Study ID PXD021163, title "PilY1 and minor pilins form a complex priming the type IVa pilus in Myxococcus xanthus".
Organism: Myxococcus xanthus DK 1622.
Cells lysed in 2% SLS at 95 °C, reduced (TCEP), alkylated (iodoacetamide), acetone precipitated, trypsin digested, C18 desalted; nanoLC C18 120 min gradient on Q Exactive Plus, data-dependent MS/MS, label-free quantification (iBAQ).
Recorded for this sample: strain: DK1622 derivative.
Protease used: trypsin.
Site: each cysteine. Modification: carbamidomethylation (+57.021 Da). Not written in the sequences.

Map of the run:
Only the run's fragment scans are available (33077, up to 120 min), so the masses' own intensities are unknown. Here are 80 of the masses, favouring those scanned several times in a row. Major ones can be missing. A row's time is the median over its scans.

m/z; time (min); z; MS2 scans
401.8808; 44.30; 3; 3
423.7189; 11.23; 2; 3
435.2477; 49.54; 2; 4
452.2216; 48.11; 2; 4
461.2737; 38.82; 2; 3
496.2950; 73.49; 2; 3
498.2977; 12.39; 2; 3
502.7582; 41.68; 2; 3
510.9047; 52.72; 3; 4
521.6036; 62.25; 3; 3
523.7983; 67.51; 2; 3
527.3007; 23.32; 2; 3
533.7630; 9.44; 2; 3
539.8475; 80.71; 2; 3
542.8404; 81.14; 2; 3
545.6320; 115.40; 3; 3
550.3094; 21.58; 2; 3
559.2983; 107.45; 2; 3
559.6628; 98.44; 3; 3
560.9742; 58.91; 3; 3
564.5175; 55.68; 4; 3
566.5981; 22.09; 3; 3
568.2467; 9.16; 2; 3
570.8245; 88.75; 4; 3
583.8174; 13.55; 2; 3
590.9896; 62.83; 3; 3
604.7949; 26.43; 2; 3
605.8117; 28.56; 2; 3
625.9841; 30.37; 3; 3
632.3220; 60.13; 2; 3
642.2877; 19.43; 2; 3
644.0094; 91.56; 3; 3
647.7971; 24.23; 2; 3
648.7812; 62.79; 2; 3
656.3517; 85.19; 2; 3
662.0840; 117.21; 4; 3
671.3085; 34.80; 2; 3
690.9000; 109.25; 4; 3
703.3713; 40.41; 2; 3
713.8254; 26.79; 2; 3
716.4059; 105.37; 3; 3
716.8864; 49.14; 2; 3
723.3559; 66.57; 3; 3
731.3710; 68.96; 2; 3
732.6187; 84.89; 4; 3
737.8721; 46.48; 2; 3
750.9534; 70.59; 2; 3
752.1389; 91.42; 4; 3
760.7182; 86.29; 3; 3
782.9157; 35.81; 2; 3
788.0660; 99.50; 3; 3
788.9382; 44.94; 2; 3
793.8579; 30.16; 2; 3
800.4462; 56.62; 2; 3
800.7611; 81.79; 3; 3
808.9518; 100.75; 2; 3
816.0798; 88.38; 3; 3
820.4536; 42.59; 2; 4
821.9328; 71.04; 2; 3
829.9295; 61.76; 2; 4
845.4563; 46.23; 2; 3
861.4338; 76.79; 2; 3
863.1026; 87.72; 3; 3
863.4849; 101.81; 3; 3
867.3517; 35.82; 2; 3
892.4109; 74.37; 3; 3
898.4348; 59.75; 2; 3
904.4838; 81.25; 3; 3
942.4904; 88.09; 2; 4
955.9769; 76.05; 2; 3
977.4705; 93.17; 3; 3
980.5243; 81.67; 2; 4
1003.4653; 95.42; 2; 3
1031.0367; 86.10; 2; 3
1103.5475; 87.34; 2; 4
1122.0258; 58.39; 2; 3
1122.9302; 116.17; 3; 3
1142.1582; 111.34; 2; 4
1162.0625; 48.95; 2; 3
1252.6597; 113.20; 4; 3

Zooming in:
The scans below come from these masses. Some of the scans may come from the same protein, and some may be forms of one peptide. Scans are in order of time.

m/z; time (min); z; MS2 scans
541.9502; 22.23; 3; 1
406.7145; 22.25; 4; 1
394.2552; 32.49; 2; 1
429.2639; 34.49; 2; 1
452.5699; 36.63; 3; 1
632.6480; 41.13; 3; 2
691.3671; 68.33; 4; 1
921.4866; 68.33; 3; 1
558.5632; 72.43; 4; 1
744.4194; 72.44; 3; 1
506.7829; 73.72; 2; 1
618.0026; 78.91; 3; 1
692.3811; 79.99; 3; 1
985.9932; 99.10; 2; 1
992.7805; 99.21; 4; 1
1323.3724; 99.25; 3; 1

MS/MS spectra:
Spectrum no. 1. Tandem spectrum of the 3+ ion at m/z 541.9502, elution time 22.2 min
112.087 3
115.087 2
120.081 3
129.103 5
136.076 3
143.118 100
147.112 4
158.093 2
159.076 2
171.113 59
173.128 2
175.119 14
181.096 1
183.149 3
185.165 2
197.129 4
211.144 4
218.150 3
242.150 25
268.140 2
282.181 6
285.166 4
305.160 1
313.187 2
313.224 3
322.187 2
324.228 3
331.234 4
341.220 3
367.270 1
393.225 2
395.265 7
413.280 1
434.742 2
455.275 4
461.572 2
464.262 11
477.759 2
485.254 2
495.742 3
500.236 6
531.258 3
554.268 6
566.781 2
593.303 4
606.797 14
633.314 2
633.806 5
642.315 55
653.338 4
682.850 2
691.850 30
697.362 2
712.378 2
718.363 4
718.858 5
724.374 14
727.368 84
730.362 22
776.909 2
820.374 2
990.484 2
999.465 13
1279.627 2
Peak assignments: 175.119 is y1, 322.187 is y2, 393.225 is y3, 464.262 is y4, 593.303 is y5, 730.362 is y6, 999.465 is y9, 500.236 is y9++, 606.797 is y11++, 642.315 is y12++, 691.850 is y13++, 461.572 is y13+++, 727.368 is y14++, 776.909 is y15++, 171.113 is b2, 242.150 is b3, 341.220 is b4, 158.093 is y1-NH3, 305.160 is y2-NH3, 633.314 is y12-H2O++, 633.806 is y12-NH3++, 682.850 is y13-H2O++, 718.363 is y14-H2O++, 718.858 is y14-NH3++, 143.118 is a2, 313.224 is a4, 285.166 is internal AGR, 112.087 is imm. R-NH3, 120.081 is imm. F
Possible sequences: {"AVAVAGRPGDHEAAFR": 0.99}

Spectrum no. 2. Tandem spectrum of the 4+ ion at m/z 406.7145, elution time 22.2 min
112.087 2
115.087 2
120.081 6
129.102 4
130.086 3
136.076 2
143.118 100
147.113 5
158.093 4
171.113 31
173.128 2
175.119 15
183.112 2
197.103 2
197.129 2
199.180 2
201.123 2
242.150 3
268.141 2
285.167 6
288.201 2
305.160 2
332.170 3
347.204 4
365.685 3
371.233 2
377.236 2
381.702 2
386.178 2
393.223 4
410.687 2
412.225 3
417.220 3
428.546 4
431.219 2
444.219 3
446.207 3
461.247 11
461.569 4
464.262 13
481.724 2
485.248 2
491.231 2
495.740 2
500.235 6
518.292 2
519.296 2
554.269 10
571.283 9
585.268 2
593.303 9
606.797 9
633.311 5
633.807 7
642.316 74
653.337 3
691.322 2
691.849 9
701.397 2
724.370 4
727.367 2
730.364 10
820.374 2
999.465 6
Same neutral mass as scan 1, in a different charge state and at about the same time. Recurring here: that scan's y6, y9, y9++, y11++, y12++, y13++, y13+++ and y14++.
Peak assignments: 175.119 is y1, 393.223 is y3, 464.262 is y4, 593.303 is y5, 730.364 is y6, 365.685 is y6++, 999.465 is y9, 500.235 is y9++, 606.797 is y11++, 642.316 is y12++, 428.546 is y12+++, 691.849 is y13++, 461.569 is y13+++, 727.367 is y14++, 485.248 is y14+++, 171.113 is b2, 242.150 is b3, 158.093 is y1-NH3, 305.160 is y2-NH3, 491.231 is y9-H2O++, 633.311 is y12-H2O++, 633.807 is y12-NH3++, 143.118 is a2, 285.167 is internal AGR, 112.087 is imm. R-NH3, 120.081 is imm. F
Possible sequences: {"AVAVAGRPGDHEAAFR": 0.99}

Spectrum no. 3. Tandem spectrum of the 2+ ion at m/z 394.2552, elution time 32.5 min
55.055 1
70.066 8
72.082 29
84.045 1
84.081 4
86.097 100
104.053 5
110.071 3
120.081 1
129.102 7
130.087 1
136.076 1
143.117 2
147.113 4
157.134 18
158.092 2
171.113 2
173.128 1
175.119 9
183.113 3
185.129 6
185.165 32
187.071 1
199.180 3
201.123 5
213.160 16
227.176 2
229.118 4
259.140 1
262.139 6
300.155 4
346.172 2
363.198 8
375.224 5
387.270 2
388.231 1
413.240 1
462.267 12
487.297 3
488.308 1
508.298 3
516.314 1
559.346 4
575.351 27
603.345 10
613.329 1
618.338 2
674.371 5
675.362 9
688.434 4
Peak assignments: 175.119 is y1, 363.198 is y3, 462.267 is y4, 575.351 is y5, 688.434 is y6, 213.160 is b2, 158.092 is y1-NH3, 259.140 is y2-NH3, 346.172 is y3-NH3, 185.165 is a2, 199.180 is internal LL-CO, 227.176 is internal LL, 72.082 is imm. V, 86.097 is imm. L/I
Possible sequences: {"VLLVSTR": 0.99}
Another precursor seems to contribute: LGMVNVR (2+, m/z 394.73): 171.113 is b2, 388.231 is y3, 487.297 is y4, 618.338 is y5, 675.362 is y6

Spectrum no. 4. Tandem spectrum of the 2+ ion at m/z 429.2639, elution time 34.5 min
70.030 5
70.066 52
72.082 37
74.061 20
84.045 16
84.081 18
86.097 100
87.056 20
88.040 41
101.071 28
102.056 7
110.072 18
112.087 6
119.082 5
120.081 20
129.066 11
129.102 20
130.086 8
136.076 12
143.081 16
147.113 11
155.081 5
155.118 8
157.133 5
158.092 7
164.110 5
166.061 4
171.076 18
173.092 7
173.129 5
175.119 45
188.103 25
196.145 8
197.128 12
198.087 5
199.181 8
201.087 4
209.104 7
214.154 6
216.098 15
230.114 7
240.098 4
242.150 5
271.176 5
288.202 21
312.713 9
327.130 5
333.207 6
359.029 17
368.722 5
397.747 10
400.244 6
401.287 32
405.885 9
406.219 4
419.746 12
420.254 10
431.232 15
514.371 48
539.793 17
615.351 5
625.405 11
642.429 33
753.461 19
Peak assignments: 175.119 is y1, 288.202 is y2, 401.287 is y3, 514.371 is y4, 642.429 is y5, 216.098 is b2, 158.092 is y1-NH3, 271.176 is y2-NH3, 625.405 is y5-NH3, 198.087 is b2-H2O, 327.130 is b3-NH3, 87.056 is a1, 188.103 is a2, 420.254 is p-H2O++, 74.061 is imm. T, 84.045 is imm. Q-NH3, 86.097 is imm. L/I, 101.071 is imm. Q, 112.087 is imm. R-NH3
Possible sequences: {"NTQLILR": 0.99}

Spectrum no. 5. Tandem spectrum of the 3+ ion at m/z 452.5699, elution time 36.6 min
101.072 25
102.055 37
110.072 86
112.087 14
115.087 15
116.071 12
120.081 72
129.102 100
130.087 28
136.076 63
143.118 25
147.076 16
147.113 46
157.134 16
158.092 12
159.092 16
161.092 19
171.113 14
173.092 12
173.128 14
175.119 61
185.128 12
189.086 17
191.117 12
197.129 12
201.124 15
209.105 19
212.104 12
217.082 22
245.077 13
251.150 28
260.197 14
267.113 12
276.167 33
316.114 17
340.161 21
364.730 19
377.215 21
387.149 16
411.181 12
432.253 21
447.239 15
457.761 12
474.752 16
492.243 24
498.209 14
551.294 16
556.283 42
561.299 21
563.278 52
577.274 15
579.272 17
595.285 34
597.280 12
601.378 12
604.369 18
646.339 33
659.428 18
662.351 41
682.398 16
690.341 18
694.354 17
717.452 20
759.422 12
Peak assignments: 175.119 is y1, 276.167 is y2, 377.215 is y3, 492.243 is y4, 563.278 is y5, 662.351 is y6, 209.105 is b2, 595.285 is b6, 694.354 is b7, 158.092 is y1-NH3, 577.274 is b6-H2O, 110.072 is imm. H, 112.087 is imm. R-NH3
Possible sequences: {"HADISAVVADTTR": 0.99}

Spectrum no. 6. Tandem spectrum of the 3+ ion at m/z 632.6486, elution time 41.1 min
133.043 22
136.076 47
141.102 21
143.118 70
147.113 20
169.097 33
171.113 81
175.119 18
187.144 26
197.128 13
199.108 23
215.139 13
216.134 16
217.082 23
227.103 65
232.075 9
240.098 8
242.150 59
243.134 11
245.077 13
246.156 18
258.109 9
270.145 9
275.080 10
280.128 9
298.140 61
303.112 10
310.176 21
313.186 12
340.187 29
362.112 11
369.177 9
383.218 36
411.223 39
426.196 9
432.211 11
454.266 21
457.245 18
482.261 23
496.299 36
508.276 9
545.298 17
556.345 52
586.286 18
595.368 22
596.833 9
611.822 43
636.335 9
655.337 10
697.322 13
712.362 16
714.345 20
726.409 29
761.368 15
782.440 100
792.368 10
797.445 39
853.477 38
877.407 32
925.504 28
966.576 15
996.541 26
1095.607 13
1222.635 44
Peak assignments: 175.119 is y1, 246.156 is y2, 383.218 is y3, 496.299 is y4, 595.368 is y5, 726.409 is y6, 797.445 is y7, 925.504 is y8, 996.541 is y9, 1222.635 is y11, 611.822 is y11++, 655.337 is y12++, 712.362 is y14++, 792.368 is y15++, 171.113 is b2, 242.150 is b3, 313.186 is b4, 143.118 is a2, 275.080 is internal CGG, 280.128 is internal PEA-H2O, 298.140 is internal PEA, 303.112 is internal AAC, 362.112 is internal CGGS, 426.196 is internal PEAQ, 133.043 is imm. C(cam)
Possible sequences: {"AVAACGGSPEAQAMVLHAR": 0.99}
Another precursor seems to contribute: SKSEITDEQYQEFYK (3+, m/z 632.29): 147.113 is y1, 216.134 is b2, 310.176 is y2, 432.211 is b4, 457.245 is y3, 586.286 is y4, 714.345 is y5, 761.368 is b7, 877.407 is y6

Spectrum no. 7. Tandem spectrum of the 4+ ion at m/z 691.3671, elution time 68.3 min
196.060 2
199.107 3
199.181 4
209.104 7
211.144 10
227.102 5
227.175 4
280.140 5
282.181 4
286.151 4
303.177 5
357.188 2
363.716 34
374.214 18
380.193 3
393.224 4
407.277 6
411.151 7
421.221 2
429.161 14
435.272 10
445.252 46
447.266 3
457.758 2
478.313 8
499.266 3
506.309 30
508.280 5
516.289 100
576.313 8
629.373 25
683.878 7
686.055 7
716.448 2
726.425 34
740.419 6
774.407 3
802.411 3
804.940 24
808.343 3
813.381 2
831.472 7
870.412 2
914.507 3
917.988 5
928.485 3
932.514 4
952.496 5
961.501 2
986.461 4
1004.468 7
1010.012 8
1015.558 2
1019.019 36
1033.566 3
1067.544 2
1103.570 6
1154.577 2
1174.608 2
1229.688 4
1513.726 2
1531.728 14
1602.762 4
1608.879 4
Peak assignments: 303.177 is y2, 374.214 is y3, 445.252 is y4, 516.289 is y5, 629.373 is y6, 726.425 is y7, 363.716 is y7++, 928.485 is y9, 1154.577 is y11, 227.175 is b2, 435.272 is b4, 506.309 is b5, 716.448 is b7, 831.472 is b8, 932.514 is b9, 1033.566 is b10, 1229.688 is b12, 683.878 is b13++, 740.419 is b14++, 1608.879 is b15, 804.940 is b15++, 917.988 is b17++, 961.501 is b18++, 1019.019 is b19++, 1067.544 is b20++, 286.151 is y2-NH3, 357.188 is y3-NH3, 499.266 is y5-NH3, 914.507 is b9-H2O, 457.758 is b9-H2O++, 1015.558 is b10-H2O, 508.280 is b10-H2O++, 952.496 is b18-H2O++, 1010.012 is b19-H2O++, 199.181 is a2, 407.277 is a4, 478.313 is a5, 199.107 is internal TP, 209.104 is internal AH, 211.144 is internal PL, 227.102 is internal EP, 280.140 is internal AHA, 282.181 is internal APL, 380.193 is internal HLE, 393.224 is internal LAHA, 429.161 is internal PESD, 576.313 is internal PVHLE
Possible sequences: {"LLAHAPLDTTPVHLEPESDPLAAAQR": 0.99}

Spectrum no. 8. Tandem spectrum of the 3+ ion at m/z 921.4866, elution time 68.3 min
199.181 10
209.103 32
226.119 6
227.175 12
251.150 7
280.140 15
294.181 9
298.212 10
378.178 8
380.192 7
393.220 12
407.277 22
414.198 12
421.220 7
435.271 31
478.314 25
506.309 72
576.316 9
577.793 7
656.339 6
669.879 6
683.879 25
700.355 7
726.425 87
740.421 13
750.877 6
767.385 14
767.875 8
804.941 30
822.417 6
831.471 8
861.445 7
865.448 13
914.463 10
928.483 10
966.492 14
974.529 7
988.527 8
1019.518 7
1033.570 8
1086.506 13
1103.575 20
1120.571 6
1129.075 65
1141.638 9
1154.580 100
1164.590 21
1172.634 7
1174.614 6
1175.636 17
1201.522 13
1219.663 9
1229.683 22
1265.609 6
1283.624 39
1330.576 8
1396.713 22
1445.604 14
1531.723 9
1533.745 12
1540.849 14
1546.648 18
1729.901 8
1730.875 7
Same neutral mass as scan 7, at another charge and at about the same time. The peaks in common include scan 7's b10, b12, b13++, b14++, b15++, y7, y9 and y11.
Peak assignments: 726.425 is y7, 928.483 is y9, 1154.580 is y11, 577.793 is y11++, 1283.624 is y12, 1396.713 is y13, 767.385 is y14++, 1729.901 is y16, 865.448 is y16++, 966.492 is y18++, 1129.075 is y21++, 1164.590 is y22++, 822.417 is y23+++, 227.175 is b2, 298.212 is b3, 435.271 is b4, 506.309 is b5, 831.471 is b8, 1033.570 is b10, 1229.683 is b12, 683.879 is b13++, 740.421 is b14++, 804.941 is b15++, 1265.609 is y12-H2O, 1120.571 is y21-NH3++, 199.181 is a2, 407.277 is a4, 478.314 is a5, 209.103 is internal AH, 251.150 is internal HL, 280.140 is internal AHA, 380.192 is internal HLE, 576.316 is internal PVHLE
Possible sequences: {"LLAHAPLDTTPVHLEPESDPLAAAQR": 0.90}
Another precursor seems to contribute: LALTDEDGDGTYEAVFK (2+, m/z 922.44): 294.181 is y2, 914.463 is y8, 1086.506 is y10, 1330.576 is y12, 1445.604 is y13, 1546.648 is y14

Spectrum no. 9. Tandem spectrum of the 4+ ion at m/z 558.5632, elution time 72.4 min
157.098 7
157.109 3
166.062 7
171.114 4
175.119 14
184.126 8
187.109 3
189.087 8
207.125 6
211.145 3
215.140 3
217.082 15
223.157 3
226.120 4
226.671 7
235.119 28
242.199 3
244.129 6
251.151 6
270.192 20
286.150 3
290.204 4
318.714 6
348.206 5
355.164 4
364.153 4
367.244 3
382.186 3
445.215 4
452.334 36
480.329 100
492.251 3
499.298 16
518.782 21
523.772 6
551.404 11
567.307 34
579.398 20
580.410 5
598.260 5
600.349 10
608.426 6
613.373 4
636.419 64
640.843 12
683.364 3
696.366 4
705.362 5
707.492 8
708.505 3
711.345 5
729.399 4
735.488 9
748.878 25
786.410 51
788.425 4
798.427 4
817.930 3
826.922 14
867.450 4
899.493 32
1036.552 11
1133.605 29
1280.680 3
Peak assignments: 175.119 is y1, 499.298 is y4, 600.349 is y5, 786.410 is y7, 899.493 is y8, 1036.552 is y9, 518.782 is y9++, 1133.605 is y10, 567.307 is y10++, 1280.680 is y11, 640.843 is y11++, 705.362 is y12++, 748.878 is y13++, 826.922 is y15++, 270.192 is b2, 367.244 is b3, 184.126 is b3++, 480.329 is b4, 579.398 is b5, 290.204 is b5++, 636.419 is b6, 318.714 is b6++, 735.488 is b7, 157.109 is y1-H2O, 286.150 is y2-NH3, 867.450 is y16-H2O++, 242.199 is a2, 452.334 is a4, 551.404 is a5, 608.426 is a6, 707.492 is a7, 157.098 is internal VG, 171.114 is internal LG, 187.109 is internal VS, 189.087 is internal SE-CO, 207.125 is internal PH-CO, 211.145 is internal LP, 217.082 is internal SE, 223.157 is internal HL-CO, 226.120 is internal GVS-H2O, 235.119 is internal PH, 244.129 is internal GVS, 251.151 is internal HL, 348.206 is internal PHL, 364.153 is internal SEF, 382.186 is internal FPH
Possible sequences: {"RLPIVGVSEFPHLGETPVQR": 0.99}

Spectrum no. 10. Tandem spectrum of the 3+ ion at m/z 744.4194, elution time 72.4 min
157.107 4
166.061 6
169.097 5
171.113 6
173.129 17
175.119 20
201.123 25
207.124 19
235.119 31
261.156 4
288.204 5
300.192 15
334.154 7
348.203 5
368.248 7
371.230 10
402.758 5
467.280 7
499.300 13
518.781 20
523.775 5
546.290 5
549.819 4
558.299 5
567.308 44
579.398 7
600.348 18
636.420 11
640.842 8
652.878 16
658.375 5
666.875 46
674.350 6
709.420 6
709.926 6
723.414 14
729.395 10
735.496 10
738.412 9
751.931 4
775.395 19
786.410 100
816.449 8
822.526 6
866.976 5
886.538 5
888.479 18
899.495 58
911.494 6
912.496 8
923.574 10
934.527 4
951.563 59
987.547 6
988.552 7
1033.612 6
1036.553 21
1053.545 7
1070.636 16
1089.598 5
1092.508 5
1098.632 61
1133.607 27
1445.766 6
The same neutral mass as scan 9, in a different charge state and at about the same time. Recurring here: scan 9's y5, y7, y8, y9, y9++, y10, y10++ and y11++.
Peak assignments: 175.119 is y1, 499.300 is y4, 600.348 is y5, 729.395 is y6, 786.410 is y7, 899.495 is y8, 1036.553 is y9, 518.781 is y9++, 1133.607 is y10, 567.308 is y10++, 640.842 is y11++, 579.398 is b5, 636.420 is b6, 368.248 is b7++, 822.526 is b8, 951.563 is b9, 1098.632 is b10, 549.819 is b10++, 666.875 is b12++, 723.414 is b13++, 751.931 is b14++, 816.449 is b15++, 866.976 is b16++, 157.107 is y1-H2O, 558.299 is y10-H2O++, 402.758 is b8-H2O++, 467.280 is b9-H2O++, 923.574 is a9, 1070.636 is a10, 738.412 is p-H2O+++, 171.113 is internal LG, 207.124 is internal PH-CO, 235.119 is internal PH, 348.203 is internal PHL
Possible sequences: {"RLPIVGVSEFPHLGETPVQR": 0.90}

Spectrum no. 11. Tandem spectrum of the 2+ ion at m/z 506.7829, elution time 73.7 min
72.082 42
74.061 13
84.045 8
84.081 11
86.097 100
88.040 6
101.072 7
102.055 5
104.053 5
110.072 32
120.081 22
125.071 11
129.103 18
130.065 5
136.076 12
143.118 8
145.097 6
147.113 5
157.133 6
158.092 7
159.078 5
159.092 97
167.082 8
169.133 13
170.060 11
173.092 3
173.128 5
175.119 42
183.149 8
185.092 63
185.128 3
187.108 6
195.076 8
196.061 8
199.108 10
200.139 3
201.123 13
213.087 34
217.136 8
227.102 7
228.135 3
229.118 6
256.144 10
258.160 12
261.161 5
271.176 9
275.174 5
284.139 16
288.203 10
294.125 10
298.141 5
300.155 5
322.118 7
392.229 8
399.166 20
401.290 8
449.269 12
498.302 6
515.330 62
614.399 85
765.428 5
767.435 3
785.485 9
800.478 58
Peak assignments: 175.119 is y1, 288.203 is y2, 401.290 is y3, 515.330 is y4, 614.399 is y5, 800.478 is y6, 449.269 is y7++, 213.087 is b2, 399.166 is b3, 158.092 is y1-NH3, 271.176 is y2-NH3, 498.302 is y4-NH3, 392.229 is y6-NH3++, 195.076 is b2-H2O, 88.040 is a1, 185.092 is a2, 200.139 is internal NI-CO, 228.135 is internal NI, 256.144 is internal PW-CO, 284.139 is internal PW, 72.082 is imm. V, 86.097 is imm. L/I, 159.092 is imm. W
Possible sequences: {"DPWVNILR": 0.99}

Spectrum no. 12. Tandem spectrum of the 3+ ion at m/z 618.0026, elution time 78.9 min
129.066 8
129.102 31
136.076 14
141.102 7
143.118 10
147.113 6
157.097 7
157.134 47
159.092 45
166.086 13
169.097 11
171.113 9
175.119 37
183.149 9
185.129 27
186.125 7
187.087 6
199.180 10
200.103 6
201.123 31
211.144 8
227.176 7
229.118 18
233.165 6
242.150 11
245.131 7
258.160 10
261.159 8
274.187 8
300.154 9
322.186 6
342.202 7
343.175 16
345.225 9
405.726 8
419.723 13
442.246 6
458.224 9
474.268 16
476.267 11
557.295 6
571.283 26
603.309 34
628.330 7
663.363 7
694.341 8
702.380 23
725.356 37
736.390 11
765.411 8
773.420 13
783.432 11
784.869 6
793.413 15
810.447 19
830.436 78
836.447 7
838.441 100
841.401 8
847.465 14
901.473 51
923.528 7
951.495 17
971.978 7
Peak assignments: 175.119 is y1, 274.187 is y2, 345.225 is y3, 474.268 is y4, 603.309 is y5, 702.380 is y6, 773.420 is y7, 830.436 is y8, 901.473 is y9, 185.129 is b2, 571.283 is b5, 725.356 is b7, 838.441 is b8, 419.723 is b8++, 476.267 is b9++, 157.134 is a2, 810.447 is a8, 129.066 is internal AG, 143.118 is internal GL-CO, 171.113 is internal GL, 199.180 is internal LI-CO, 200.103 is internal AGA, 201.123 is internal VE-CO, 227.176 is internal LI, 229.118 is internal VE, 242.150 is internal IAG, 300.154 is internal AVE
Possible sequences: {"ALRDDPGLIAGAVEEAVR": 0.99}

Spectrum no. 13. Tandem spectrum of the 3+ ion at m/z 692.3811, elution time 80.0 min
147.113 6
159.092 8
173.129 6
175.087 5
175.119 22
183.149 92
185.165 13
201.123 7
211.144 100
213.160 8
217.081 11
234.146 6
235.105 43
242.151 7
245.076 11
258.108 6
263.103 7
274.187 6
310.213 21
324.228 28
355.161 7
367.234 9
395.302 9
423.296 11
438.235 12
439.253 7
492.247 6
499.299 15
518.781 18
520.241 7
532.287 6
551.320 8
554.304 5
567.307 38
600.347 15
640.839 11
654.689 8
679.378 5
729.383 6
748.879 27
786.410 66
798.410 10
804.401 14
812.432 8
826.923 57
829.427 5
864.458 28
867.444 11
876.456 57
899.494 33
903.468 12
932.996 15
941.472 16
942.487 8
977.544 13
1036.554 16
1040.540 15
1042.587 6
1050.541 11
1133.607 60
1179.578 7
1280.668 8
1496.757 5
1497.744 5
Against scan 9, this peptide measures about 156.10 Da lighter. Recurring here: that scan's y9, y9++, y10, y10++, y11, y11++, y13++ and y15++. Shifted by that mass: scan 9's b3 to 211.144 (b2 here), b4 to 324.228 (b3 here), b5 to 423.296 (b4 here).
Peak assignments: 175.119 is y1, 499.299 is y4, 600.347 is y5, 729.383 is y6, 786.410 is y7, 899.494 is y8, 1036.554 is y9, 518.781 is y9++, 1133.607 is y10, 567.307 is y10++, 1280.668 is y11, 640.839 is y11++, 1496.757 is y13, 748.879 is y13++, 798.410 is y14++, 826.923 is y15++, 876.456 is y16++, 932.996 is y17++, 654.689 is y18+++, 211.144 is b2, 324.228 is b3, 423.296 is b4, 867.444 is y16-H2O++, 183.149 is a2, 395.302 is a4, 185.165 is internal IV-CO, 213.160 is internal IV, 217.081 is internal SE, 310.213 is internal PIV, 367.234 is internal PIVG
Possible sequences: {"LPIVGVSEFPHLGETPVQR": 0.99}

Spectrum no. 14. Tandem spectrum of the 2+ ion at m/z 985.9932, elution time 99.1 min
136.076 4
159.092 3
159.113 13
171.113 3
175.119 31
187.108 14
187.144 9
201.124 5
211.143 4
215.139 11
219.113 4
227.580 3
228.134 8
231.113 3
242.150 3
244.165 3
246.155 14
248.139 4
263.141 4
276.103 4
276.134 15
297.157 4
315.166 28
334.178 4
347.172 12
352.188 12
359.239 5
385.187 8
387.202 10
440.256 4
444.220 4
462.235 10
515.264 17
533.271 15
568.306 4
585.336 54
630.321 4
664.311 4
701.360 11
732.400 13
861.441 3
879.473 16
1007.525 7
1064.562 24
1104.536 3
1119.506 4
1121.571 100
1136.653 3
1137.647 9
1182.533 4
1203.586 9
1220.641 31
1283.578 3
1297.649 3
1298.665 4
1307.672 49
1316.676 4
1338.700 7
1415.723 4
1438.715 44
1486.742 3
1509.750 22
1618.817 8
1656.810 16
Peak assignments: 175.119 is y1, 246.155 is y2, 359.239 is y3, 585.336 is y5, 732.400 is y6, 879.473 is y7, 1007.525 is y8, 1064.562 is y9, 1121.571 is y10, 1220.641 is y11, 1307.672 is y12, 1438.715 is y13, 1509.750 is y14, 1656.810 is y15, 187.108 is b2, 315.166 is b3, 462.235 is b4, 533.271 is b5, 664.311 is b6, 568.306 is y5-NH3, 1104.536 is y10-NH3, 297.157 is b3-H2O, 444.220 is b4-H2O, 515.264 is b5-H2O, 159.113 is a2, 219.113 is internal FA, 228.134 is internal VQ, 248.139 is internal QF-CO, 276.134 is internal QF, 347.172 is internal QFA
Possible sequences: {"SVQFAMSVGGQFFPEIAR": 0.99}

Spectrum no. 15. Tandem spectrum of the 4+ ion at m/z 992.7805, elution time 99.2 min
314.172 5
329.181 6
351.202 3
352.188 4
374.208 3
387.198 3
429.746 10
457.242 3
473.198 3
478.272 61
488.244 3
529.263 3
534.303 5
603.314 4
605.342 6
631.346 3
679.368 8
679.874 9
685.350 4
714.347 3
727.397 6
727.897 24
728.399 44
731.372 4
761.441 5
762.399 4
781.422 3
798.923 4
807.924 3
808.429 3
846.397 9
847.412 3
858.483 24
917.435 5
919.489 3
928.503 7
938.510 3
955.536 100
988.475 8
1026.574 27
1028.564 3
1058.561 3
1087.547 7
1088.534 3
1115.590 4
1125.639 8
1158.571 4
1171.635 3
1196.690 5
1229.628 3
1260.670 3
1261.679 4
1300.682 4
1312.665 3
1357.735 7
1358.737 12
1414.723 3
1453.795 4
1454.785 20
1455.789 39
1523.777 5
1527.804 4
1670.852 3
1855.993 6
Peak assignments: 534.303 is y4, 605.342 is y5, 761.441 is y7, 858.483 is y8, 429.746 is y8++, 955.536 is y9, 478.272 is y9++, 1026.574 is y10, 1125.639 is y11, 1196.690 is y12, 1455.789 is y28++, 1058.561 is b10, 1171.635 is b11, 1300.682 is b12, 1357.735 is b13, 679.368 is b13++, 1414.723 is b14, 1527.804 is b15, 807.924 is b16++, 1855.993 is b18, 928.503 is b18++, 938.510 is y9-NH3, 457.242 is b9-NH3++, 798.923 is b16-H2O++, 919.489 is b18-H2O++, 329.181 is internal LQS, 351.202 is internal PPGV, 374.208 is internal PLY, 473.198 is internal TQQD, 603.314 is internal PLYTQ, 731.372 is internal PLYTQQ, 679.874 is b13++ 13C, 808.429 is b16++ 13C
Possible sequences: {"GKPFTALQSQLEGGLSLQPLYTQQDAAVAPPGVAPYVR": 0.90}

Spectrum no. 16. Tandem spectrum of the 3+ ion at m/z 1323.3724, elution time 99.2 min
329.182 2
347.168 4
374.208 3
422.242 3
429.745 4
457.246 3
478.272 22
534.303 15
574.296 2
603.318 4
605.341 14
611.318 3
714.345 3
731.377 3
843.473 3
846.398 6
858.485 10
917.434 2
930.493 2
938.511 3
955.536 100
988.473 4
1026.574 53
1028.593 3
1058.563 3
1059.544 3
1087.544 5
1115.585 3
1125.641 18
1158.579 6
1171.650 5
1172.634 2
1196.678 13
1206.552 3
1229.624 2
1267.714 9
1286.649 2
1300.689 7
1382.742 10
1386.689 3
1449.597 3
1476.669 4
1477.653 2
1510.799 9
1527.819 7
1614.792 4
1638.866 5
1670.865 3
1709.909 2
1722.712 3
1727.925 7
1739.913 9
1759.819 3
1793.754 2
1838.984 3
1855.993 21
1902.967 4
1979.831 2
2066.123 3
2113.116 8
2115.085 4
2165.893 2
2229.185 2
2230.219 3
The same neutral mass as scan 15, in a different charge state and at about the same time. The peaks in common include scan 15's y5, y8, y8++, y9, y9++, y10, y11 and y12.
Peak assignments: 534.303 is y4, 605.341 is y5, 858.485 is y8, 429.745 is y8++, 955.536 is y9, 478.272 is y9++, 1026.574 is y10, 1125.641 is y11, 1196.678 is y12, 1267.714 is y13, 1382.742 is y14, 1510.799 is y15, 1638.866 is y16, 1739.913 is y17, 1902.967 is y18, 2113.116 is y20, 843.473 is b8, 422.242 is b8++, 1058.563 is b10, 1171.650 is b11, 1300.689 is b12, 1527.819 is b15, 1727.925 is b17, 1855.993 is b18, 2066.123 is b20, 2229.185 is b21, 938.511 is y9-NH3, 457.246 is b9-NH3++, 1709.909 is b17-H2O, 329.182 is internal LQS, 374.208 is internal PLY, 603.318 is internal PLYTQ, 731.377 is internal PLYTQQ
Possible sequences: {"GKPFTALQSQLEGGLSLQPLYTQQDAAVAPPGVAPYVR": 0.99}

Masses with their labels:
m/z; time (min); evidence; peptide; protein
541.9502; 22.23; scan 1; AVAVAGRPGDHEAAFR; mutA
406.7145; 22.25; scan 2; AVAVAGRPGDHEAAFR; mutA
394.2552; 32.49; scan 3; VLLVSTR; mutA
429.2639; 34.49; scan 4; NTQLILR; mutA
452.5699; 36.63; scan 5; HADISAVVADTTR; Cytochrome P450 family protein (Q1D2P8)
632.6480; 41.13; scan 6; AVAACGGSPEAQAMVLHAR; mutA
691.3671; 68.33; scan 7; LLAHAPLDTTPVHLEPESDPLAAAQR; mutA
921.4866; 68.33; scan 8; LLAHAPLDTTPVHLEPESDPLAAAQR; mutA
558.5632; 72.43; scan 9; RLPIVGVSEFPHLGETPVQR; mutA
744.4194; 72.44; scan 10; RLPIVGVSEFPHLGETPVQR; mutA
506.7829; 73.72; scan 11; DPWVNILR; mutA
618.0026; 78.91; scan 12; ALRDDPGLIAGAVEEAVR; Cytochrome P450 family protein (Q1D2P8)
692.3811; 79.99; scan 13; LPIVGVSEFPHLGETPVQR; mutA
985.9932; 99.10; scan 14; SVQFAMSVGGQFFPEIAR; mutA
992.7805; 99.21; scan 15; GKPFTALQSQLEGGLSLQPLYTQQDAAVAPPGVAPYVR; mutA
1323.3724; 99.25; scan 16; GKPFTALQSQLEGGLSLQPLYTQQDAAVAPPGVAPYVR; mutA

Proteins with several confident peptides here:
- Scans 1, 2, 3, 4, 6, 7, 8, 9, 10, 11, 13, 14, 15 and 16: 10 peptides of Methylmalonyl-CoA mutase, beta subunit (mutA, Q1DA38). These scans cover residues 30-67, 129-154, 214-220, 260-277, 288-306, 316-323, 361-367, 437-456 and 583-598 of its 626 residues.
- Scans 5 and 12: 2 peptides of Cytochrome P450 family protein (MXAN_4919, Q1D2P8). These scans cover residues 52-64 and 277-294 of its 421 residues.